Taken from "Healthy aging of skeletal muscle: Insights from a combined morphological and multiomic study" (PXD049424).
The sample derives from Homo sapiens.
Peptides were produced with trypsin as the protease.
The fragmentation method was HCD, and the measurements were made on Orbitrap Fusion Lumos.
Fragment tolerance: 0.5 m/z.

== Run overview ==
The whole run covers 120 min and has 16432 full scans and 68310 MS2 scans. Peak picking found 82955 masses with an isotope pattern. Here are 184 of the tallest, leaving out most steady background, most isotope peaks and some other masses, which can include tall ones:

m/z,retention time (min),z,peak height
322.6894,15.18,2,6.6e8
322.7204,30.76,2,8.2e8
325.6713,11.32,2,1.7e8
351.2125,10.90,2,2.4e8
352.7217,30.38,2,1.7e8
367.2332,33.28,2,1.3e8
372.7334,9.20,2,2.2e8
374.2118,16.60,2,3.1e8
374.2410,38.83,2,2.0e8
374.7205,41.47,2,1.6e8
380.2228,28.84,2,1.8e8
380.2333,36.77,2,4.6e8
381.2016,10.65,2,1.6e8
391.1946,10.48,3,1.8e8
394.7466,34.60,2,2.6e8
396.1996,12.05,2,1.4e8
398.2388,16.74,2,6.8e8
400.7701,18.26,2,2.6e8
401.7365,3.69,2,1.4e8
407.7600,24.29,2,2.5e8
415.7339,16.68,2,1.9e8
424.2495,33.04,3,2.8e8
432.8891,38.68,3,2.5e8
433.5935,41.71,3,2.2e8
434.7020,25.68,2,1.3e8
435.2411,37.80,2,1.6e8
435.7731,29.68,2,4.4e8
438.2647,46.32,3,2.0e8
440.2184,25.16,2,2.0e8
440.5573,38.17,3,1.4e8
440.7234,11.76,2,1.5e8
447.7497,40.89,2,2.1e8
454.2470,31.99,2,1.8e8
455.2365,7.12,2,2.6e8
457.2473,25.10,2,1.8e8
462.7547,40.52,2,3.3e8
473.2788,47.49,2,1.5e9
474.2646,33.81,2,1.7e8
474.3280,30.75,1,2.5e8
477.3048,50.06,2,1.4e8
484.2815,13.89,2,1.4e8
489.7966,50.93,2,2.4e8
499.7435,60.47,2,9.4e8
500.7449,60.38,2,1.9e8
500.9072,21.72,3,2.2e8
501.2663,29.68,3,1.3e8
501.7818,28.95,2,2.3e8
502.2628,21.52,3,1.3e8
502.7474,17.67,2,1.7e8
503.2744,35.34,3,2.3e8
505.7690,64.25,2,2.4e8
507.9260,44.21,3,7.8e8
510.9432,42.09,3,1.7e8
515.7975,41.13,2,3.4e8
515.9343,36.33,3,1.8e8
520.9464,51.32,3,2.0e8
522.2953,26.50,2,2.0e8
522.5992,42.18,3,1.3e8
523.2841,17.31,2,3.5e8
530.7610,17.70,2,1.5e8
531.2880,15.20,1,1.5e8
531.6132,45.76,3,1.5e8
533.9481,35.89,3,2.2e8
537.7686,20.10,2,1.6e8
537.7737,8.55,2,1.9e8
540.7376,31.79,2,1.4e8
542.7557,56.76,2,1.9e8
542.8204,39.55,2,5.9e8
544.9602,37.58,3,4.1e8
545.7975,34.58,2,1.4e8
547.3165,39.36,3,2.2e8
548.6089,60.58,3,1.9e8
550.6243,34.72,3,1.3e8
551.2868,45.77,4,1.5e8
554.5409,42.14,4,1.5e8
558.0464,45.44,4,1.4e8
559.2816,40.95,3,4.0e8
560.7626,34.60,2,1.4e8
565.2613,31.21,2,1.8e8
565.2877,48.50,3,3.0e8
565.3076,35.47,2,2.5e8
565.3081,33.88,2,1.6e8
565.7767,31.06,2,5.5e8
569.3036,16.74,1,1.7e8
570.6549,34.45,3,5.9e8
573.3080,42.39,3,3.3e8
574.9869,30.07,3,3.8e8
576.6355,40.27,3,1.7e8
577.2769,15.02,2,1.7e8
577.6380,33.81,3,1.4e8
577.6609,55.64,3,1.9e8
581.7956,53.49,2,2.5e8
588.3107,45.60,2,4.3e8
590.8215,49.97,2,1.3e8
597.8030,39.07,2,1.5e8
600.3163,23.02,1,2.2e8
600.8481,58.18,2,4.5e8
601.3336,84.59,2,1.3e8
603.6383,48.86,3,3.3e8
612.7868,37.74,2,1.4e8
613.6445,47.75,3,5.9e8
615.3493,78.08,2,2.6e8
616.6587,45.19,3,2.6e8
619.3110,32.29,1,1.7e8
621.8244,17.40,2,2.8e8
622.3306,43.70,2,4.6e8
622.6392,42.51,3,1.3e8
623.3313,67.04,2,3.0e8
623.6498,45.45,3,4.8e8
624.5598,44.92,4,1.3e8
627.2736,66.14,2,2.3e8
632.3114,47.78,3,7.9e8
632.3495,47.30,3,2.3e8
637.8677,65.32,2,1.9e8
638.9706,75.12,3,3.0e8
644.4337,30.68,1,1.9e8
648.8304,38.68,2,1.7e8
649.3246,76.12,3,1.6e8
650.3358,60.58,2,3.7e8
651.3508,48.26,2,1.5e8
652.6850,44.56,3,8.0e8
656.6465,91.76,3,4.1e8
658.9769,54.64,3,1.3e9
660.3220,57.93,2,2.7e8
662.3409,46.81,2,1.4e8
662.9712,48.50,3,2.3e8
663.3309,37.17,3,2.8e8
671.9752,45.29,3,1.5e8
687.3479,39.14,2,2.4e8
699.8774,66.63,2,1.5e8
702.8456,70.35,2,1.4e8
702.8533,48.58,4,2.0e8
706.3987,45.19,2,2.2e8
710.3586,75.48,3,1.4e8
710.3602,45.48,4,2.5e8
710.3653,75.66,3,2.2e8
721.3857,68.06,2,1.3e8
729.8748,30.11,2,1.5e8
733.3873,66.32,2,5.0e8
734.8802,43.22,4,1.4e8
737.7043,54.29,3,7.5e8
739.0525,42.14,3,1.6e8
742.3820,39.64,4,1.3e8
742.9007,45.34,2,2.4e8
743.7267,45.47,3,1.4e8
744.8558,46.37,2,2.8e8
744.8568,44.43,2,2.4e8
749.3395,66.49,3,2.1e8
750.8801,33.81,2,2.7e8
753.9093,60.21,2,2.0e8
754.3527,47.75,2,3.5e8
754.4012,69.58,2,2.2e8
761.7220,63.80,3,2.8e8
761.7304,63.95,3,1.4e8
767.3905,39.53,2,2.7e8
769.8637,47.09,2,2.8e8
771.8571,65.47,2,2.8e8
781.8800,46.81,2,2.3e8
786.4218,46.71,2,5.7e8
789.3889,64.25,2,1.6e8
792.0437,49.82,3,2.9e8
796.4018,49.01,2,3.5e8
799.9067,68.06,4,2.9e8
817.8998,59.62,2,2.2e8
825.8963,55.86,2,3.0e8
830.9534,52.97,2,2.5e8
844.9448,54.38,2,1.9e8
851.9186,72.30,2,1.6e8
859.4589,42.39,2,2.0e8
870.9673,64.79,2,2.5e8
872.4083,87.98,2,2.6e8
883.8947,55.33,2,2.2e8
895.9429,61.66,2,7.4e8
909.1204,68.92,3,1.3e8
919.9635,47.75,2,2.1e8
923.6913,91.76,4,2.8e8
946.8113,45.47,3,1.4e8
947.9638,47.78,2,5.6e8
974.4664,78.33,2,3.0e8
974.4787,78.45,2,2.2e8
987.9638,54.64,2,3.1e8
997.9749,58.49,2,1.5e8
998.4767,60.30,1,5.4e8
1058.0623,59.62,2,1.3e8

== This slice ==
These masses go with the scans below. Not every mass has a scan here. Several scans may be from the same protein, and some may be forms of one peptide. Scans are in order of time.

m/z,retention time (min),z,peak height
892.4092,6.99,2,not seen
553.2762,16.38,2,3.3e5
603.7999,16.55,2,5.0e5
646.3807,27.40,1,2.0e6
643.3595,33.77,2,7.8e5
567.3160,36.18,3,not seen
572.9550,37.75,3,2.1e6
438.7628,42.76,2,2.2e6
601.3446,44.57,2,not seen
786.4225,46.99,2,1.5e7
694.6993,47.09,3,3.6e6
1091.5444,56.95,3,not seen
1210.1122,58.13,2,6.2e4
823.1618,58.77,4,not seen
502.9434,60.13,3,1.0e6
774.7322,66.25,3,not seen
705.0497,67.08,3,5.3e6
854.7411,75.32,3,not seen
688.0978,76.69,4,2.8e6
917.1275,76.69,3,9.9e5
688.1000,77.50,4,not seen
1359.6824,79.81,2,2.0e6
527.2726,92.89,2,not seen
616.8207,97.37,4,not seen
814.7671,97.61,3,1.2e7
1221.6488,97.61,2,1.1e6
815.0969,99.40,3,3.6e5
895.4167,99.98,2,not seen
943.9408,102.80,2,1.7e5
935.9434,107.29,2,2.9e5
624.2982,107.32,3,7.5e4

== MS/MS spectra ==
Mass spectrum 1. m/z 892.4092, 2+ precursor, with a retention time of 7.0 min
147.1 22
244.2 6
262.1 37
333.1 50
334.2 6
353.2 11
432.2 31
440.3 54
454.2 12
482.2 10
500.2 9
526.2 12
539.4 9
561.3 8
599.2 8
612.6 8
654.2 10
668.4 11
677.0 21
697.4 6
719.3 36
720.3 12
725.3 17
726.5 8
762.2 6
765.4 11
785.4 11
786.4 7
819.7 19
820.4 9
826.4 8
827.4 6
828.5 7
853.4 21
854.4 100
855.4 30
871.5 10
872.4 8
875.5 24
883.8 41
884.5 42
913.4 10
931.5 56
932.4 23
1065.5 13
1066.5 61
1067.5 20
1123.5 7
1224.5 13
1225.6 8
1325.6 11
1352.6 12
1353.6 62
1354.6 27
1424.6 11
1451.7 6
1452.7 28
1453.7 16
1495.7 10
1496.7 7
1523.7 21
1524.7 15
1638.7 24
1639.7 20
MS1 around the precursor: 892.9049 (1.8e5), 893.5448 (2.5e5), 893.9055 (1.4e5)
Assignments: {"y1": 147.1, "y2": 262.1, "y3": 333.1, "y4": 432.2, "y5": 561.3, "y7": 719.3, "y9": 931.5, "y15++": 828.5, "b7": 853.4, "b9": 1065.5, "b13": 1451.7, "y2-H2O": 244.2, "y9-H2O": 913.4, "y12-NH3": 1224.5, "y13-NH3": 1353.6, "y15-NH3": 1638.7, "b4-NH3": 526.2, "b5-NH3": 654.2, "b6-NH3": 725.3, "b12++ or y13-H2O++": 677.0, "b12 or y13-H2O": 1352.6, "prec-H2O++": 883.8, "y7 iso1": 720.3, "b6-NH3 iso1": 726.5, "y12-NH3 iso1": 1225.6, "y13-NH3 iso1": 1354.6, "y15-NH3 iso1": 1639.7}
Leading candidate: QREEQAE(-h2o)PDGTEVADK, tentative; alternatively QREEQAEPD(-h2o)GTEVADK, tentative
These differ only in where the modification sits.

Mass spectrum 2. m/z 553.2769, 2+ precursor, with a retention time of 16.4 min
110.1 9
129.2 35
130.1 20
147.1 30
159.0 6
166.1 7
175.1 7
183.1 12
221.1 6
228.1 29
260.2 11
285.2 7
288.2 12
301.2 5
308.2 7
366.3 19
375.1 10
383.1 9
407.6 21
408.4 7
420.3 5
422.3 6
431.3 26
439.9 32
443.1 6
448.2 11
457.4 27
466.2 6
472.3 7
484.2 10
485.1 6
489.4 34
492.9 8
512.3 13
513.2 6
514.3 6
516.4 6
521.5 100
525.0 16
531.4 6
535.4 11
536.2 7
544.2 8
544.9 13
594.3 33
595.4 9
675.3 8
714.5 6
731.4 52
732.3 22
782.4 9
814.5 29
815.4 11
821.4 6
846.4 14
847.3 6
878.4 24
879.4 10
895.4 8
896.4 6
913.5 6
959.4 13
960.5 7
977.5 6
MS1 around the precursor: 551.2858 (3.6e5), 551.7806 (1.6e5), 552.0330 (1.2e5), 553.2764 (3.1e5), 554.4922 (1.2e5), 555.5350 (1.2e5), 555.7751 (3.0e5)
Assignments: {"y1": 147.1, "y2": 260.2, "y4": 431.3, "y5": 594.3, "y6": 731.4, "y6++": 366.3, "y7": 878.4, "y7++": 439.9, "y8": 977.5, "y8++": 489.4, "y9++": 525.0, "b3": 228.1, "b4": 375.1, "b5": 512.3, "b6": 675.3, "b7": 732.3, "b8": 846.4, "b9": 959.4, "b2 or y1-H2O": 129.2, "Imm-H": 110.1, "y5 iso1": 595.4, "b8 iso1": 847.3, "y7 iso1": 879.4}
Leading candidate: GAVM(ox)HYGNLK, confident

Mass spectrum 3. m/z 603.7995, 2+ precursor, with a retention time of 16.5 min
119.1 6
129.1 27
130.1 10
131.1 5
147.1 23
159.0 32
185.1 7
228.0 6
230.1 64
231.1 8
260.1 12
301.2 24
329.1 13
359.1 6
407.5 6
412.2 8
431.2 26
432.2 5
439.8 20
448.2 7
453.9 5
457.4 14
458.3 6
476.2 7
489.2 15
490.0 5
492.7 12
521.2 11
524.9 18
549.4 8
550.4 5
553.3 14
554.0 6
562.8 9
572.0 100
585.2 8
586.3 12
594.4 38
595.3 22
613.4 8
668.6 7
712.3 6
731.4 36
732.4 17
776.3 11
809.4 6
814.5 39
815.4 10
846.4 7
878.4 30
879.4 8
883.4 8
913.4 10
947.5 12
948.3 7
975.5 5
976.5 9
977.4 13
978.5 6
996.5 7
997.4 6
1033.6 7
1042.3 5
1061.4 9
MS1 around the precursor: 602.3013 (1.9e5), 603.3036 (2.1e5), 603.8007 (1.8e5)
Compared with scan 2, the neutral mass is about 101.05 Da heavier. The peaks in common include scan 2's y4, y5, y6, y7, y7++, y8, y8++ and y9++. Shifted by that mass: that scan's b3 to 329.1 (b4 here), b4 to 476.2 (b5 here), b5 to 613.4 (b6 here), b6 to 776.3 (b7 here), b8 to 947.5 (b9 here).
Assignments: {"y1": 147.1, "y2": 260.1, "y4": 431.2, "y5": 594.4, "y6": 731.4, "y7": 878.4, "y7++": 439.8, "y8": 977.4, "y8++": 489.2, "y9++": 524.9, "y10++": 553.3, "b2": 159.0, "b3": 230.1, "b4": 329.1, "b5": 476.2, "b6": 613.4, "b7": 776.3, "b9": 947.5, "y1-H2O": 129.1, "a4": 301.2, "a5": 448.2, "a6": 585.2, "y4 iso1": 432.2, "y6 iso1": 732.4, "y7 iso1": 879.4, "b9 iso1": 948.3, "y8 iso1": 978.5}
Leading candidate: TGAVM(ox)HYGNLK, confident

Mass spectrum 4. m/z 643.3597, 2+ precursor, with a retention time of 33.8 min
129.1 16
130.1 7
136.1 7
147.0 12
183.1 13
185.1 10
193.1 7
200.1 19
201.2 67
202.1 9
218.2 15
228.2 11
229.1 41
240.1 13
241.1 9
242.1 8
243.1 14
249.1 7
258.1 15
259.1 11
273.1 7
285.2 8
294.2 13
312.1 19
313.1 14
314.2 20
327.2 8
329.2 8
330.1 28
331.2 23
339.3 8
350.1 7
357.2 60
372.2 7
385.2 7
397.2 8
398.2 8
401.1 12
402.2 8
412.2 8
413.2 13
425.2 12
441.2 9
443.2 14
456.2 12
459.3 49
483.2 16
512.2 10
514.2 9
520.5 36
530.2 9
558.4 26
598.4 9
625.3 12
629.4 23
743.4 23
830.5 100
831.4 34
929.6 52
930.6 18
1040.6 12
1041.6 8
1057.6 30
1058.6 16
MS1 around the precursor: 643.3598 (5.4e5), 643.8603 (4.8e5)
Assignments: {"y1": 147.0, "y2": 218.2, "y3": 331.2, "y5": 459.3, "y6": 558.4, "y7": 629.4, "y8": 743.4, "y8++": 372.2, "y9": 830.5, "y10": 929.6, "y11": 1057.6, "b2": 229.1, "b3": 357.2, "b4": 456.2, "y1-H2O": 129.1, "y2-H2O": 200.1, "y3-NH3": 314.2, "y4-NH3": 385.2, "y5-H2O": 441.2, "y11-H2O++": 520.5, "b3-H2O": 339.3, "a2": 201.2, "a3": 329.2, "y11-NH3 or a11": 1040.6, "y9 iso1": 831.4, "y10 iso1": 930.6, "y11 iso1": 1058.6}
Leading candidate: VEQVSNAVGALAK, confident

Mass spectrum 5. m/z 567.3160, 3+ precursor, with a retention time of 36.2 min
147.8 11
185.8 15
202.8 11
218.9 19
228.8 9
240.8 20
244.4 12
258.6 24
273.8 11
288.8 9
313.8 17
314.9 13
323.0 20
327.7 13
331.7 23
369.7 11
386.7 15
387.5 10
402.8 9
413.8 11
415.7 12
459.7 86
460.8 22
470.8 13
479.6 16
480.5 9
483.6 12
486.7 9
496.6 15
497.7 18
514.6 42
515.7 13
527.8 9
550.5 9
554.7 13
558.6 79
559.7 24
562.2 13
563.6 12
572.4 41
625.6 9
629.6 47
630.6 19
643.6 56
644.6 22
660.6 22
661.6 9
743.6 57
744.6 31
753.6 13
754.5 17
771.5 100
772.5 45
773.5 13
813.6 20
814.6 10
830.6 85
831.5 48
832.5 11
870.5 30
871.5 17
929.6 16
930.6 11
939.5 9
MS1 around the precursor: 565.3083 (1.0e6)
Against scan 4, this peptide measures about 414.22 Da heavier. Recurring here: scan 4's y5, y6, y7, y8, y9 and y10. Moved by the same mass: that scan's b3 to 771.5 (b7 here).
Assignments: {"y5": 459.7, "y6": 558.6, "y7": 629.6, "y8": 743.6, "y9": 830.6, "y10": 929.6, "b5": 514.6, "b7": 771.5, "b7++": 386.7, "b9++": 479.6, "b6-H2O": 625.6, "b7-H2O": 753.6, "b7-NH3": 754.5, "b6 or y13++": 643.6, "y5 iso1": 460.8, "b5 iso1": 515.7, "y6 iso1": 559.7, "y7 iso1": 630.6, "y8 iso1": 744.6, "b7 iso1": 772.5, "y9 iso1": 831.5, "y10 iso1": 930.6}
Leading candidate: KGQTVEQVSNAVGALAK, confident

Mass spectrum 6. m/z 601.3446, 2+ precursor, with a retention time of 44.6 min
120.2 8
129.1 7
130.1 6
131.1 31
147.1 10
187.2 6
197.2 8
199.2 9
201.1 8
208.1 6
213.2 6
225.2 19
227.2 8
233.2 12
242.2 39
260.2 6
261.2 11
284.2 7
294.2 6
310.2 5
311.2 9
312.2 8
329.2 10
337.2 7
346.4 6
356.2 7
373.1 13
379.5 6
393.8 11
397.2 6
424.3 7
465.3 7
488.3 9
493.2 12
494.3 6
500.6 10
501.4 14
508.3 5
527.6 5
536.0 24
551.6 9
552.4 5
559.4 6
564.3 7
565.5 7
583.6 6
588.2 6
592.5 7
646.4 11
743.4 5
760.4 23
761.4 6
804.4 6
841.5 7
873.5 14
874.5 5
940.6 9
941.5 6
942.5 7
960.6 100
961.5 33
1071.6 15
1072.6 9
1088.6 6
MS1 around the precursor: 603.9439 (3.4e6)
Assignments: {"y1": 147.1, "y2": 260.2, "y4": 488.3, "y5": 559.4, "y6": 646.4, "y7": 760.4, "y8": 873.5, "y9": 960.6, "y10": 1088.6, "b3": 329.2, "y1-H2O": 129.1, "y7-NH3": 743.4, "y10-NH3": 1071.6, "y10-H2O++": 536.0, "b2-NH3": 225.2, "b3-H2O": 311.2, "b4-H2O": 424.3, "b2 or y2-H2O": 242.2, "prec-H2O++": 592.5, "y7 iso1": 761.4, "y8 iso1": 874.5, "y9 iso1": 961.5, "y10-NH3 iso1": 1072.6}
Leading candidate: LQSLNSADLLK, confident

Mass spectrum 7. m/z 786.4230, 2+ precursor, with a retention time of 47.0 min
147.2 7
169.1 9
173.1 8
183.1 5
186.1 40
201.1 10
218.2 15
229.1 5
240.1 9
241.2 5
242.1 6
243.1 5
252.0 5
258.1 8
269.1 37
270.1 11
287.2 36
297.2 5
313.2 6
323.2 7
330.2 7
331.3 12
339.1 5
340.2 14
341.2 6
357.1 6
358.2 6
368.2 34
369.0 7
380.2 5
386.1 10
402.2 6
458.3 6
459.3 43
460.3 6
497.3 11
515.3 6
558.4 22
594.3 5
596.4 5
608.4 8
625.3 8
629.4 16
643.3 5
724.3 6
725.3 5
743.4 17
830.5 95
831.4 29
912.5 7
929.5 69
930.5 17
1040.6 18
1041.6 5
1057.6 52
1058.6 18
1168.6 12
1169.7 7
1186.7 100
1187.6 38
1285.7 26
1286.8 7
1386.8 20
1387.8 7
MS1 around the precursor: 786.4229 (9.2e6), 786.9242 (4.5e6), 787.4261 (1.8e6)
Against scan 5, this peptide measures about 128.09 Da lighter. Shared peaks include scan 5's y5, y6, y7, y8, y9 and y10. Shifted by that mass: scan 5's b5 to 386.1 (b4 here), b7 to 643.3 (b6 here).
Assignments: {"y1": 147.2, "y2": 218.2, "y3": 331.3, "y4": 402.2, "y5": 459.3, "y6": 558.4, "y7": 629.4, "y8": 743.4, "y9": 830.5, "y10": 929.5, "y11": 1057.6, "y12": 1186.7, "y13": 1285.7, "y14": 1386.8, "b2": 186.1, "b3": 287.2, "b4": 386.1, "b5": 515.3, "b6": 643.3, "y2-NH3": 201.1, "y3-H2O": 313.2, "y10-NH3": 912.5, "y11-NH3": 1040.6, "y12-H2O": 1168.6, "b2-NH3": 169.1, "b3-H2O": 269.1, "b4-H2O": 368.2, "b5-H2O": 497.3, "b6-H2O": 625.3, "b7-H2O": 724.3, "a4": 358.2, "y5 iso1": 460.3, "y9 iso1": 831.4, "y10 iso1": 930.5, "y11-NH3 iso1": 1041.6, "y11 iso1": 1058.6, "y12 iso1": 1187.6, "y13 iso1": 1286.8, "y14 iso1": 1387.8}
Leading candidate: GQTVEQVSNAVGALAK, confident

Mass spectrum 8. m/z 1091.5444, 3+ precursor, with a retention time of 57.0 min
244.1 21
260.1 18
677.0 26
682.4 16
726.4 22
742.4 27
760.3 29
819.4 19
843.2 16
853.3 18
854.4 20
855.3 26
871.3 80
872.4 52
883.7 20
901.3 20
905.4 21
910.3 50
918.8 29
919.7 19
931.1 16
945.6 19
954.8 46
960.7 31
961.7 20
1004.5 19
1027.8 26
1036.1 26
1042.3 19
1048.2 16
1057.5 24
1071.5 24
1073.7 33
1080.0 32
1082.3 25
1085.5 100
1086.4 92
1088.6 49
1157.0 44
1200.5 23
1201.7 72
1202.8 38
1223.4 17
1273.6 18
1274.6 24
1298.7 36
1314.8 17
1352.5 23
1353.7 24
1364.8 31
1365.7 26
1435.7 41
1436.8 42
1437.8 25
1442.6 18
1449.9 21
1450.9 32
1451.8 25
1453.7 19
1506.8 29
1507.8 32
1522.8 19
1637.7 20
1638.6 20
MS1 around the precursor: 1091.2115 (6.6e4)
Against scan 6, the neutral mass is about 2070.94 Da heavier. Recurring here: scan 6's y2, y7 and y10.
Assignments: {"y2": 260.1, "y7": 760.3, "y10": 1088.6, "y11": 1201.7, "y12": 1364.8, "y13": 1435.7, "y14": 1506.8, "y18++": 960.7, "y24++": 1274.6, "b7": 854.4, "b16++": 883.7, "b18++": 954.8, "b21++": 1157.0, "b22++": 1200.5, "b27++": 1450.9, "y7-H2O": 742.4, "y10-NH3": 1071.5, "prec-H2O+++": 1085.5, "y11 iso1": 1202.8, "y12 iso1": 1365.7, "y13 iso1": 1436.8}
Leading candidate: (pyro)-QREEQAEPDGTEVADKAAYLQSLNSADLLK, fairly confident

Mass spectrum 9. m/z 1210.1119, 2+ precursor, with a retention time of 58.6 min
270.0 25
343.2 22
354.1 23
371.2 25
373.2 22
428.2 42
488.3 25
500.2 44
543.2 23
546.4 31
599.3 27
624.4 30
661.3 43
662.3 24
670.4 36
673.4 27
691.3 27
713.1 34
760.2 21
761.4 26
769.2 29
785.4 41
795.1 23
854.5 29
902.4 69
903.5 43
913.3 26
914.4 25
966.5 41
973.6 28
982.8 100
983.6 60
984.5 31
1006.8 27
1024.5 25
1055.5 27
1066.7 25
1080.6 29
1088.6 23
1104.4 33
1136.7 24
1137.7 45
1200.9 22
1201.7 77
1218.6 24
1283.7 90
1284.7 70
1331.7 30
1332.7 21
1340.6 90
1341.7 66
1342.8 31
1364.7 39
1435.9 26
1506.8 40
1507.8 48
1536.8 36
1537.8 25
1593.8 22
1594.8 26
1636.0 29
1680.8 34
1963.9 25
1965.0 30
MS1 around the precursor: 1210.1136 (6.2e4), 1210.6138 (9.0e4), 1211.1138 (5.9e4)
Relative to scan 6, this peptide measures about 1217.53 Da heavier. Shared peaks include that scan's y4 and y10. Moved by the same mass: scan 6's y1 to 1364.7 (y12 here).
Assignments: {"y3": 373.2, "y4": 488.3, "y10": 1088.6, "y11": 1201.7, "y12": 1364.7, "y13": 1435.9, "y14": 1506.8, "y21++": 1104.4, "b3": 270.0, "b4": 371.2, "b5": 500.2, "b6": 599.3, "b7": 670.4, "b8": 785.4, "b11": 1055.5, "b12": 1218.6, "b13": 1331.7, "b21++": 1080.6, "y20-H2O++": 1066.7, "b4-NH3": 354.1, "a4": 343.2, "b10-H2O or b19++": 966.5, "b13 iso1": 1332.7}
Leading candidate: PDGTEVADKAAYLQSLNSADLLK, fairly confident

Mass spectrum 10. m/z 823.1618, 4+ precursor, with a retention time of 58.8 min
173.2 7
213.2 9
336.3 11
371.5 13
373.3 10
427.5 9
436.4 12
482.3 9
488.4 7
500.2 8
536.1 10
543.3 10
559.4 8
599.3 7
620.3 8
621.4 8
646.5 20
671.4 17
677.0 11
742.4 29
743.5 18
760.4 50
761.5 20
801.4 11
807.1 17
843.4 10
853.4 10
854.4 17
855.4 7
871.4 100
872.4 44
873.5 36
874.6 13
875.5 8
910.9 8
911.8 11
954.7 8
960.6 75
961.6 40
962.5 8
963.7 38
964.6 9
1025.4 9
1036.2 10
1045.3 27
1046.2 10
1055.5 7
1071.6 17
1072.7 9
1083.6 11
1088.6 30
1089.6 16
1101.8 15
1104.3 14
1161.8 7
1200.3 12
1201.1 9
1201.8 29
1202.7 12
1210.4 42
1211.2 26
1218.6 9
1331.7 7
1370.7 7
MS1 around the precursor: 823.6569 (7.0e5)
Against scan 8, this peptide measures about 17.01 Da heavier. The peaks in common include that scan's y7 and y10. Shifted by that mass, divided by the ion's charge: that scan's b7 to 871.4, b18++ to 963.7.
Assignments: {"y3": 373.3, "y4": 488.4, "y5": 559.4, "y6": 646.5, "y7": 760.4, "y9": 960.6, "y10": 1088.6, "y19++": 1025.4, "y21++": 1104.3, "y22++": 1161.8, "y23++": 1210.4, "b4": 543.3, "b5": 671.4, "b5++": 336.3, "b6": 742.4, "b7": 871.4, "b7++": 436.4, "b9": 1083.6, "b12": 1370.7, "b18++": 963.7, "b19++": 1045.3, "b20++": 1101.8, "y10-NH3": 1071.6, "b7-H2O": 853.4, "b7-NH3": 854.4, "b18-H2O++": 954.7, "b19-H2O++": 1036.2, "b22-H2O++": 1200.3, "a9": 1055.5, "y11 or y23-NH3++": 1201.8, "y7 iso1": 761.5, "b7-NH3 iso1": 855.4, "b7 iso1": 872.4, "y9 iso1": 961.6, "y10-NH3 iso1": 1072.7, "y10 iso1": 1089.6}
Leading candidate: QREEQAEPDGTEVADKAAYLQSLNSADLLK, confident

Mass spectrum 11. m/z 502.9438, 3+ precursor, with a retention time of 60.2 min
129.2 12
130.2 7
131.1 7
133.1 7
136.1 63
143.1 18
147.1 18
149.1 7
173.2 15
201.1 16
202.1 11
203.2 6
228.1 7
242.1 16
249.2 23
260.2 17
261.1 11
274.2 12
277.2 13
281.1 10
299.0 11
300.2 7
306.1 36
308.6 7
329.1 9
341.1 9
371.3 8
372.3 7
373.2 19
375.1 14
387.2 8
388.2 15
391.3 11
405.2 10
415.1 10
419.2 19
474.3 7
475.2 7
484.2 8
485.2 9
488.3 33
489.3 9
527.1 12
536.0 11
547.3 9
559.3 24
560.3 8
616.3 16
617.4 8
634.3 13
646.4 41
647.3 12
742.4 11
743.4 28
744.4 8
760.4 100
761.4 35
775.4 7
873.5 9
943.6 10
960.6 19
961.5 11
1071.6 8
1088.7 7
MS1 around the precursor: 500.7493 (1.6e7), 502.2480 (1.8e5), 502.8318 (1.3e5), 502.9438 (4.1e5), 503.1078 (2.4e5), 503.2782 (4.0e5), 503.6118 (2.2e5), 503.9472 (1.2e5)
Relative to scan 6, this peptide measures about 305.13 Da heavier. Recurring here: that scan's y2, y4, y5, y6, y7, y8, y9 and y10. Moved by the same mass: that scan's b3 to 634.3 (b6 here).
Assignments: {"y1": 147.1, "y2": 260.2, "y3": 373.2, "y4": 488.3, "y5": 559.3, "y6": 646.4, "y7": 760.4, "y8": 873.5, "y9": 960.6, "y10": 1088.7, "b2": 143.1, "b3": 306.1, "b4": 419.2, "b5": 547.3, "b6": 634.3, "b9++": 475.2, "y1-H2O": 129.2, "y2-H2O": 242.1, "y7-H2O": 742.4, "y7-NH3": 743.4, "y10-NH3": 1071.6, "y10-H2O++": 536.0, "b6-H2O": 616.3, "a4": 391.3, "Imm-Y": 136.1, "y4 iso1": 489.3, "y5 iso1": 560.3, "b6-H2O iso1": 617.4, "y6 iso1": 647.3, "y7-NH3 iso1": 744.4, "y7 iso1": 761.4, "y9 iso1": 961.5}
Leading candidate: AAYLQSLNSADLLK, confident

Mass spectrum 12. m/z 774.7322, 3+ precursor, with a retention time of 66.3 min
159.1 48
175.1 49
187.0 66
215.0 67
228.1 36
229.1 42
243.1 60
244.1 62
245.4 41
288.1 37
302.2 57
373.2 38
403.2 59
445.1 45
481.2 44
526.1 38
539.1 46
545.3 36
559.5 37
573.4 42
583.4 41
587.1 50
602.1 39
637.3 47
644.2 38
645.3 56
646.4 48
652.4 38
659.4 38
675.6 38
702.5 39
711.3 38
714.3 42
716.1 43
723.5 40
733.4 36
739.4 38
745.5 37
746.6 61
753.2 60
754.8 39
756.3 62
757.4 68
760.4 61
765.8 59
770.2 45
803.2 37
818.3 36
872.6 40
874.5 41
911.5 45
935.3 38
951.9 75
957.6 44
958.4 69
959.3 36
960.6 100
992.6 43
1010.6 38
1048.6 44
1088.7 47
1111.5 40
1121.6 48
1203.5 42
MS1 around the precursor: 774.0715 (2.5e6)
Compared with scan 9, the neutral mass is about 97.03 Da lighter. Shared peaks include that scan's y3 and y10. Shifted by that mass: scan 9's b5 to 403.2 (b4 here), b11 to 958.4 (b10 here), b12 to 1121.6 (b11 here).
Assignments: {"y3": 373.2, "y6": 646.4, "y7": 760.4, "y9": 960.6, "y10": 1088.7, "y15++": 818.3, "b4": 403.2, "b10": 958.4, "b11": 1121.6, "b10 iso1": 959.3}
Leading candidate: DGTEVADKAAYLQSLNSADLLK, confident

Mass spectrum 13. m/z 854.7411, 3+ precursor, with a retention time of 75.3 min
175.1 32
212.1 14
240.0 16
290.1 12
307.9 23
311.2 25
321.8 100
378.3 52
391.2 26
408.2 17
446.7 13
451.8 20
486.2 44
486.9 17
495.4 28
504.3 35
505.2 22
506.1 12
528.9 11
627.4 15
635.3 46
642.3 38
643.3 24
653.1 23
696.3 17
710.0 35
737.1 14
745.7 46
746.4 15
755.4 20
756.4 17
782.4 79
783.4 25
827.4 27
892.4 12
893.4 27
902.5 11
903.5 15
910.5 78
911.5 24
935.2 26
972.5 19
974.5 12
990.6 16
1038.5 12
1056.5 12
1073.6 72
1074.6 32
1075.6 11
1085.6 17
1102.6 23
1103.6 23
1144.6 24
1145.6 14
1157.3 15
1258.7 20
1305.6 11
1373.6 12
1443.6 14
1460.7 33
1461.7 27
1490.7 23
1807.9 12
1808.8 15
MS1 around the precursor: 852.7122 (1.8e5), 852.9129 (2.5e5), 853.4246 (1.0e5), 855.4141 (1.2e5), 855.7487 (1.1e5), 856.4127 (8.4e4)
Assignments: {"y1": 175.1, "y2": 290.1, "y3": 391.2, "y4": 504.3, "y5": 635.3, "y6": 782.4, "y7": 910.5, "y8": 1073.6, "y9": 1144.6, "y10": 1258.7, "y11": 1373.6, "y12": 1460.7, "y15": 1807.9, "b2": 240.0, "b3": 311.2, "b4": 408.2, "b6": 642.3, "b6++": 321.8, "b7": 755.4, "b7++": 378.3, "b8": 902.5, "b8++": 451.8, "b9++": 495.4, "b10": 1102.6, "b12++": 653.1, "b13++": 710.0, "b14++": 745.7, "b15++": 827.4, "y7-H2O": 892.4, "y7-NH3": 893.4, "y8-NH3": 1056.5, "y12-NH3": 1443.6, "b9-NH3": 972.5, "b10-NH3": 1085.6, "a2": 212.1, "y6 iso1": 783.4, "y7 iso1": 911.5, "y8 iso1": 1074.6, "y9 iso1": 1145.6, "y12 iso1": 1461.7, "y15 iso1": 1808.8}
Leading candidate: QE(-h2o)APPHIFSISDNAYQFMLTDR, tentative; alternatively QEAPPHIFS(-h2o)ISDNAYQFMLTDR, doubtful
These differ only in where the modification sits.

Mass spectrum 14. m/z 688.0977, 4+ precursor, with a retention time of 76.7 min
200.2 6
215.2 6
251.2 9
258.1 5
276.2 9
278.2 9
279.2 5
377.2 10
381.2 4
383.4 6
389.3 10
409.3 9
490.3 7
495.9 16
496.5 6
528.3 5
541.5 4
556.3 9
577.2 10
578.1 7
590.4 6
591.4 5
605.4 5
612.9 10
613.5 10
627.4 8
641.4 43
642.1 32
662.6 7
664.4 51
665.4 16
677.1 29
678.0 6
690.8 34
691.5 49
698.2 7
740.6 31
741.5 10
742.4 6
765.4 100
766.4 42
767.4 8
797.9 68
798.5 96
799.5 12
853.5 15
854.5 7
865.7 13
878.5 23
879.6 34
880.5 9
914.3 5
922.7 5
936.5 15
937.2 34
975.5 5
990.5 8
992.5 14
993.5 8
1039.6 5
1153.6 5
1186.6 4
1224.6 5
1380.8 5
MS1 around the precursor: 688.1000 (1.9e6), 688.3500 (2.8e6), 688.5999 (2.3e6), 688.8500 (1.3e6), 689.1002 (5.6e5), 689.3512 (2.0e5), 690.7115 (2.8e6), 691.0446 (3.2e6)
Assignments: {"y2": 276.2, "y3": 389.3, "y5": 664.4, "y6": 765.4, "y6++": 383.4, "y7": 878.5, "y8": 992.5, "b4": 409.3, "b5": 556.3, "b6": 627.4, "b8": 853.5, "b9": 990.5, "b9++": 495.9, "b10": 1153.6, "b10++": 577.2, "b11": 1224.6, "b11++": 612.9, "b12++": 641.4, "b13": 1380.8, "b13++": 690.8, "b14++": 740.6, "b15++": 797.9, "b16++": 879.6, "b17++": 936.5, "y2-H2O": 258.1, "y4-NH3": 590.4, "y8-NH3": 975.5, "a4": 381.2, "a5": 528.3, "y5 iso1": 665.4, "y6 iso1": 766.4, "b8 iso1": 854.5, "y8 iso1": 993.5}
Leading candidate: AEAHFALIHYAGVVDYNITGW(diox)LEK, fairly confident

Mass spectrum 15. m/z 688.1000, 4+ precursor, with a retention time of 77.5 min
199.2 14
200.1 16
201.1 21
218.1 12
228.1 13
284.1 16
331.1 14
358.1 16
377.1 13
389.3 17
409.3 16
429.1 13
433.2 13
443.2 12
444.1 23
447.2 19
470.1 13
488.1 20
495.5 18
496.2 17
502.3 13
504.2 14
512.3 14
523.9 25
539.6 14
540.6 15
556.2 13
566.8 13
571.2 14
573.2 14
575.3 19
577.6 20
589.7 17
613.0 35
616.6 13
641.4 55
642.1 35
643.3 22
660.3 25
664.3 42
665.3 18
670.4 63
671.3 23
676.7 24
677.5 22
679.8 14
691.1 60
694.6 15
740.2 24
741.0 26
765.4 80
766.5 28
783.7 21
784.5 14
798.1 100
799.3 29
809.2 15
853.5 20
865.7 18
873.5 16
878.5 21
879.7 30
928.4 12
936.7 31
Same precursor as scan 14. Shared peaks include that scan's b13++, b15++, b16++, b17++, y3, y5, y6 and y7.
Assignments: {"y3": 389.3, "y5": 664.3, "y6": 765.4, "y7": 878.5, "b2": 201.1, "b5": 556.2, "b8": 853.5, "b11++": 613.0, "b12++": 641.4, "b13++": 691.1, "b15++": 798.1, "b16++": 879.7, "b17++": 936.7, "y5 iso1": 665.3, "y6 iso1": 766.5}
Leading candidate: AEAHFALIHYAGVVDYNITGW(diox)LEK, leaning

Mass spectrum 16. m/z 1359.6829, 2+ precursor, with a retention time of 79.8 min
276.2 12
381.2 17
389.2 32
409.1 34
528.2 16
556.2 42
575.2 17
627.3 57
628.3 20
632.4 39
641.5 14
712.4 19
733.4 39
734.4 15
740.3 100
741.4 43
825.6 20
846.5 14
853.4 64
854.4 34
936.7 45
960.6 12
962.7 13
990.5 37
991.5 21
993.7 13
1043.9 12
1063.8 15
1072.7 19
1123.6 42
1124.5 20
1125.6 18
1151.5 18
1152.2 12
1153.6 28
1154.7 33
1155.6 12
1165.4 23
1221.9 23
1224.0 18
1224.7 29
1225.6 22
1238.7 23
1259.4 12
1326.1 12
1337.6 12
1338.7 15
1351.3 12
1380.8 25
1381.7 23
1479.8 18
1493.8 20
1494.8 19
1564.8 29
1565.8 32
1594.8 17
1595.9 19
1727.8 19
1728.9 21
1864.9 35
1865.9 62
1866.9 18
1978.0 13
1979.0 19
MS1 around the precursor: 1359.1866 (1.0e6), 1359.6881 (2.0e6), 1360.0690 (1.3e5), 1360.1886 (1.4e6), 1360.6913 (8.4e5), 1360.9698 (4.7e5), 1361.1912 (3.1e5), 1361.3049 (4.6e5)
Assignments: nothing assigned
Leading candidate: no reliable match

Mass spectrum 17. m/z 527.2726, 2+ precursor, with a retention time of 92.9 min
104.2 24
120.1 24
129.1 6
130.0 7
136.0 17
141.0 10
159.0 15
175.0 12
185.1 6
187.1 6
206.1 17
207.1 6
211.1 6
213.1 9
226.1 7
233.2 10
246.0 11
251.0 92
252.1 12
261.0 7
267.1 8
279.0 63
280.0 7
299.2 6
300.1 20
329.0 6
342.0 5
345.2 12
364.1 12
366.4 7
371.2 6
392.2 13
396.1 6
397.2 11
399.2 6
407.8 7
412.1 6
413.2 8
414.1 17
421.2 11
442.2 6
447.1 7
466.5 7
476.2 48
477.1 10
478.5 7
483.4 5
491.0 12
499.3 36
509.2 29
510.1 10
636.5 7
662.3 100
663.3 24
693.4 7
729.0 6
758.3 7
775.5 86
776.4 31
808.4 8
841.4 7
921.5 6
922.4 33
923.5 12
Assignments: {"y1": 175.0, "y2": 246.0, "y3": 345.2, "y4": 476.2, "y5": 662.3, "y6": 775.5, "y7": 922.4, "b2": 279.0, "b3": 392.2, "b6": 808.4, "y6-NH3": 758.3, "b2-H2O": 261.0, "a2": 251.0, "a3": 364.1, "Imm-F": 120.1, "Imm-W": 159.0, "y4 iso1": 477.1, "y5 iso1": 663.3, "y6 iso1": 776.4, "y7 iso1": 923.5}
Leading candidate: MFLWMVAR, confident

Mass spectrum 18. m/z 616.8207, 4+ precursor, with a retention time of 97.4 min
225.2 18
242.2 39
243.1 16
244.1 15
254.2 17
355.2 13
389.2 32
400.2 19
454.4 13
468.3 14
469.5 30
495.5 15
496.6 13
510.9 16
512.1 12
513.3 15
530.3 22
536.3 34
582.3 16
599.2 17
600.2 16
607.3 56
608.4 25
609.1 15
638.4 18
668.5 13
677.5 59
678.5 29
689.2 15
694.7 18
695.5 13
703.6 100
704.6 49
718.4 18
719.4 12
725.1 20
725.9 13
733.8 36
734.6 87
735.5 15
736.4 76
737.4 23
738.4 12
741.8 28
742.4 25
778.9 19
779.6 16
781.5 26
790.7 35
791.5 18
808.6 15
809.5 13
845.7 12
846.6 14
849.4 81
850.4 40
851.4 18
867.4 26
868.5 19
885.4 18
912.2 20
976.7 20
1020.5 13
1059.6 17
Assignments: nothing assigned
Leading candidate: unassigned

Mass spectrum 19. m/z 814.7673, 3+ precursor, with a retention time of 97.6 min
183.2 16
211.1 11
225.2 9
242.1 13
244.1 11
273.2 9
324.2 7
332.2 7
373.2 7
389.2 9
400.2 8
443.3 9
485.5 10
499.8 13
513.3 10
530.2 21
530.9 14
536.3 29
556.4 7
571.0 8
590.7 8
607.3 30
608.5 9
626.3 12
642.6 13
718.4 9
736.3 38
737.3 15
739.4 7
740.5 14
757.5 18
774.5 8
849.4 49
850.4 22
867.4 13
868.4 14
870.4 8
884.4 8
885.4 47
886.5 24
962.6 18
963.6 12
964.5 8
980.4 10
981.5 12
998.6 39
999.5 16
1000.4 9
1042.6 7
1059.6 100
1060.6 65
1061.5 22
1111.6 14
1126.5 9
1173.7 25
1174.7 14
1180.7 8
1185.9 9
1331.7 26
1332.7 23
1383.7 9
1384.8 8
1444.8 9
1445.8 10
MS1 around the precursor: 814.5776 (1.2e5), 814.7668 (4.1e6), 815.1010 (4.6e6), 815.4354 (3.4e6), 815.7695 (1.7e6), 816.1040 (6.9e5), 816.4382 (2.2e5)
Assignments: {"y3": 332.2, "y4": 389.2, "y5": 536.3, "y6": 607.3, "y7": 736.3, "y8": 849.4, "y9": 962.6, "y10": 1059.6, "y11": 1173.7, "y13": 1331.7, "y14": 1444.8, "b2": 242.1, "b4": 400.2, "b5": 513.3, "b7": 757.5, "b8": 885.4, "b9": 998.6, "b9++": 499.8, "b10": 1111.6, "b10++": 556.4, "b13": 1383.7, "y7-H2O": 718.4, "y10-NH3": 1042.6, "b2-NH3": 225.2, "b7-H2O": 739.4, "b8-H2O": 867.4, "b8-NH3": 868.4, "b9-H2O": 980.4, "b9-NH3": 981.5, "b11-H2O": 1180.7, "b12-H2O++": 626.3, "y6 iso1": 608.5, "y7 iso1": 737.3, "y8 iso1": 850.4, "b8 iso1": 886.5, "y9 iso1": 963.6, "b9 iso1": 999.5, "y10 iso1": 1060.6, "y11 iso1": 1174.7, "y13 iso1": 1332.7, "b13 iso1": 1384.8, "y14 iso1": 1445.8}
Leading candidate: IQGTLEDQIISANPLLEAFGNAK, confident

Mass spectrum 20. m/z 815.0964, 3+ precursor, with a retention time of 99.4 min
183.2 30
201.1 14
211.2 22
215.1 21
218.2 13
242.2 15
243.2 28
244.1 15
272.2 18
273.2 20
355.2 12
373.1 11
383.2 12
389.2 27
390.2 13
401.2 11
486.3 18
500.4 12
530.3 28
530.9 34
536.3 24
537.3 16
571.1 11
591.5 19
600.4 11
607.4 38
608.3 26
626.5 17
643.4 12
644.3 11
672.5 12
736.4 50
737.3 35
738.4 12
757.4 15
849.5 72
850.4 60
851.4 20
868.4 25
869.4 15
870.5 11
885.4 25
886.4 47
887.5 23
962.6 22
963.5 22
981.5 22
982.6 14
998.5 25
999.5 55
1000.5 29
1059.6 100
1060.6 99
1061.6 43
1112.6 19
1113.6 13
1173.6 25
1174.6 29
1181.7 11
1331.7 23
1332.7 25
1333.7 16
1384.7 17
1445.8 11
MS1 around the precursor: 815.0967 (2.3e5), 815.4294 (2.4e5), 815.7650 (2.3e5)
Compared with scan 19, the neutral mass is about 0.99 Da heavier. Recurring here: scan 19's y5, y6, y7, y8, y9, y10, y11 and y13.
Assignments: {"y2": 218.2, "y4": 389.2, "y5": 536.3, "y6": 607.4, "y7": 736.4, "y8": 849.5, "y9": 962.6, "y10": 1059.6, "y10++": 530.3, "y11": 1173.6, "y13": 1331.7, "b2": 243.2, "b4": 401.2, "b6": 643.4, "b8": 886.4, "b9": 999.5, "b10": 1112.6, "b11++": 600.4, "b13": 1384.7, "b4-H2O": 383.2, "b8-H2O": 868.4, "b9-H2O": 981.5, "b11-H2O++": 591.5, "a2": 215.1, "a3": 272.2, "a5": 486.3, "y2-NH3 or b4++": 201.1, "b8 iso1": 887.5, "b9-H2O iso1": 982.6, "b9 iso1": 1000.5}
Leading candidate: IQ(deam)GTLEDQIISANPLLEAFGNAK, fairly confident

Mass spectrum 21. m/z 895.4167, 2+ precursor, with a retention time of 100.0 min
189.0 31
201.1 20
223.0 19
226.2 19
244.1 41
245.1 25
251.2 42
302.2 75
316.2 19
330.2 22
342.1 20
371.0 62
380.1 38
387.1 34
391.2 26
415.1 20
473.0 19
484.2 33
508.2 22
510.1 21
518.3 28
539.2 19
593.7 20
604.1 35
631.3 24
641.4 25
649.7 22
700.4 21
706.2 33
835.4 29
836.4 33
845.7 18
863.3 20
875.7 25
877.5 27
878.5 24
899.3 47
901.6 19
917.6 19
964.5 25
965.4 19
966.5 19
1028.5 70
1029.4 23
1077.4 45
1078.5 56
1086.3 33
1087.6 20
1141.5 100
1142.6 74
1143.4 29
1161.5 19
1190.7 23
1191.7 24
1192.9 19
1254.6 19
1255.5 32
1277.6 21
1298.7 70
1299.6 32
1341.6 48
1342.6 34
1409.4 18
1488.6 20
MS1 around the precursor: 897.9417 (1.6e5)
Assignments: {"y2": 244.1, "y3": 391.2, "y5": 641.4, "y7": 899.3, "y8": 1028.5, "y9": 1141.5, "y10": 1254.6, "y11": 1341.6, "y12": 1488.6, "b2": 189.0, "b3": 302.2, "y2-H2O": 226.2, "b5-H2O": 518.3, "b6-H2O": 631.3, "y8 iso1": 1029.4, "y9 iso1": 1142.6, "y11 iso1": 1342.6}
Leading candidate: MGIFSILEEECM[+15.9949]FPK, fairly confident

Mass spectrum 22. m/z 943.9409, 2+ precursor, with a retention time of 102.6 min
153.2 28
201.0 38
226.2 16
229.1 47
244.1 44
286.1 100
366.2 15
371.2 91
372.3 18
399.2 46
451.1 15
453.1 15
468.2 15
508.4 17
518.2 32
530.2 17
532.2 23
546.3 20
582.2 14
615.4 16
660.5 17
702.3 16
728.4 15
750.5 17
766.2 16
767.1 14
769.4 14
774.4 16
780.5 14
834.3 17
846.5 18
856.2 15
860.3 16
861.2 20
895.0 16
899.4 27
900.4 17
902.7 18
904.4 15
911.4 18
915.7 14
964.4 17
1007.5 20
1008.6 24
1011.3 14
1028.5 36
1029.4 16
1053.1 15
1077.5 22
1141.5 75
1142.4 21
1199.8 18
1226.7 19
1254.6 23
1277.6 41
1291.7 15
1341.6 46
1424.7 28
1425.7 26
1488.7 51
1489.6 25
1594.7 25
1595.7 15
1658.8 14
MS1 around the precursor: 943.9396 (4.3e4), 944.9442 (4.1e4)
Compared with scan 21, this peptide measures about 97.05 Da heavier. The peaks in common include scan 21's y2, y7, y8, y9, y10, y11 and y12. Shifted by that mass: scan 21's b2 to 286.1 (b3 here), b3 to 399.2 (b4 here).
Assignments: {"y2": 244.1, "y7": 899.4, "y8": 1028.5, "y9": 1141.5, "y10": 1254.6, "y11": 1341.6, "y12": 1488.7, "y14": 1658.8, "b2": 229.1, "b3": 286.1, "b4": 399.2, "b5": 546.3, "y2-H2O": 226.2, "b6-H2O": 615.4, "b7-H2O": 728.4, "a2": 201.0, "a4": 371.2, "a5": 518.2, "y7 iso1": 900.4, "y8 iso1": 1029.4, "y9 iso1": 1142.4, "y12 iso1": 1489.6}
Leading candidate: PMGIFSILEEECM[+15.9949]FPK, fairly confident

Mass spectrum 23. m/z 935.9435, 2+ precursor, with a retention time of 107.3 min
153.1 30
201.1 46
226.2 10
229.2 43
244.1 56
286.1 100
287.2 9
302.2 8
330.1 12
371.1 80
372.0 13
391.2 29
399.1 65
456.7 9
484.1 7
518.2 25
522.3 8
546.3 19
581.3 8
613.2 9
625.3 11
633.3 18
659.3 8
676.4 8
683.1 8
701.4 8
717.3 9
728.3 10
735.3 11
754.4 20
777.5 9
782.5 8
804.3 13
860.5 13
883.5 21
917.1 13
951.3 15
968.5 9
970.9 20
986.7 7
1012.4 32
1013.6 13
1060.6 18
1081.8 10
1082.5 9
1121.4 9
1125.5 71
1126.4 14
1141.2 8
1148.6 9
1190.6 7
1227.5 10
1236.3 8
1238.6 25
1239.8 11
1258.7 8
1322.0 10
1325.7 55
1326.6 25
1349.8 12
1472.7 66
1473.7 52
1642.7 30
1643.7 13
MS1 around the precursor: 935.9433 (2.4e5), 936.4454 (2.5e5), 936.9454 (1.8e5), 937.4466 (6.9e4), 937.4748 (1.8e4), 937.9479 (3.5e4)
Compared with scan 22, this peptide measures about 15.99 Da lighter. Shared peaks include that scan's b2, b3, b4, b5 and y2. Moved by the same mass: scan 22's y7 to 883.5, y8 to 1012.4, y9 to 1125.5, y10 to 1238.6, y11 to 1325.7.
Assignments: {"y2": 244.1, "y3": 391.2, "y4": 522.3, "y5": 625.3, "y6": 754.4, "y7": 883.5, "y8": 1012.4, "y9": 1125.5, "y10": 1238.6, "y11": 1325.7, "y12": 1472.7, "y14": 1642.7, "b2": 229.2, "b3": 286.1, "b4": 399.1, "b5": 546.3, "b6": 633.3, "b12": 1349.8, "y2-H2O": 226.2, "b7-H2O": 728.3, "a2": 201.1, "a4": 371.1, "a5": 518.2, "y8 iso1": 1013.6, "y9 iso1": 1126.4, "y10 iso1": 1239.8, "y11 iso1": 1326.6, "y12 iso1": 1473.7, "y14 iso1": 1643.7}
Leading candidate: PMGIFSILEEECMFPK, fairly confident

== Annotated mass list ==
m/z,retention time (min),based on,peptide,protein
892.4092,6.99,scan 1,QREEQAE(-h2o)PDGTEVADK (site uncertain),MYH2 (or a close relative)
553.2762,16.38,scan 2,GAVM(ox)HYGNLK,MYH2
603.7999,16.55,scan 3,TGAVM(ox)HYGNLK,MYH2
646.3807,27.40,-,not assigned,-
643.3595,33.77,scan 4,VEQVSNAVGALAK,MYH2
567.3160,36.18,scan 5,KGQTVEQVSNAVGALAK,MYH2
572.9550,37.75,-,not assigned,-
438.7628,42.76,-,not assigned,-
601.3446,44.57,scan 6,LQSLNSADLLK,MYH2 (or a close relative)
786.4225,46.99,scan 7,GQTVEQVSNAVGALAK,MYH2
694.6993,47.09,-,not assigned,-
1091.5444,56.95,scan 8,(pyro)-QREEQAEPDGTEVADKAAYLQSLNSADLLK,MYH2 (or a close relative)
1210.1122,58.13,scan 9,PDGTEVADKAAYLQSLNSADLLK,MYH2 (or a close relative)
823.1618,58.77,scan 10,QREEQAEPDGTEVADKAAYLQSLNSADLLK,MYH2 (or a close relative)
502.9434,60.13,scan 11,AAYLQSLNSADLLK,MYH2 (or a close relative)
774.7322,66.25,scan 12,DGTEVADKAAYLQSLNSADLLK,MYH2 (or a close relative)
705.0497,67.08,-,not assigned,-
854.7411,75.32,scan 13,QE(-h2o)APPHIFSISDNAYQFMLTDR (only a guess),"MYH2 (or a close relative), if the peptide is right"
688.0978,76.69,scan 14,AEAHFALIHYAGVVDYNITGW(diox)LEK,MYH2
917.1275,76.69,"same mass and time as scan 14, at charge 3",AEAHFALIHYAGVVDYNITGW(diox)LEK,MYH2
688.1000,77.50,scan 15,AEAHFALIHYAGVVDYNITGW(diox)LEK (uncertain),"MYH2, if the peptide is right"
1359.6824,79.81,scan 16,not assigned,-
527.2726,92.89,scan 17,MFLWMVAR,MYH2
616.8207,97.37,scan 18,not assigned,-
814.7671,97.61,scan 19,IQGTLEDQIISANPLLEAFGNAK,MYH2
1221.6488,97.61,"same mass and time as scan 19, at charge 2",IQGTLEDQIISANPLLEAFGNAK,MYH2
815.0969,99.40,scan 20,IQ(deam)GTLEDQIISANPLLEAFGNAK,MYH2
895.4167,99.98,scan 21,MGIFSILEEECM[+15.9949]FPK,MYH2 (or a close relative)
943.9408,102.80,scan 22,PMGIFSILEEECM[+15.9949]FPK,MYH2 (or a close relative)
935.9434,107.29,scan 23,PMGIFSILEEECMFPK,MYH2 (or a close relative)
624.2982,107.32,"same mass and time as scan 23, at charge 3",PMGIFSILEEECMFPK,MYH2 (or a close relative)

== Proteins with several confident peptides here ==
- Scans 1, 2, 3, 4, 5, 6, 7, 8, 9, 10, 11, 12, 14, 17, 19, 20, 21, 22 and 23: 16 peptides of Myosin-2 (MYH2, Q9UKX2). These scans cover residues 215-237, 356-366, 371-400, 416-432, 438-445, 530-545 and 576-599 of its 1941 residues. 8 of the peptides could also come from a close relative. Scans 13 and 15 may belong here too.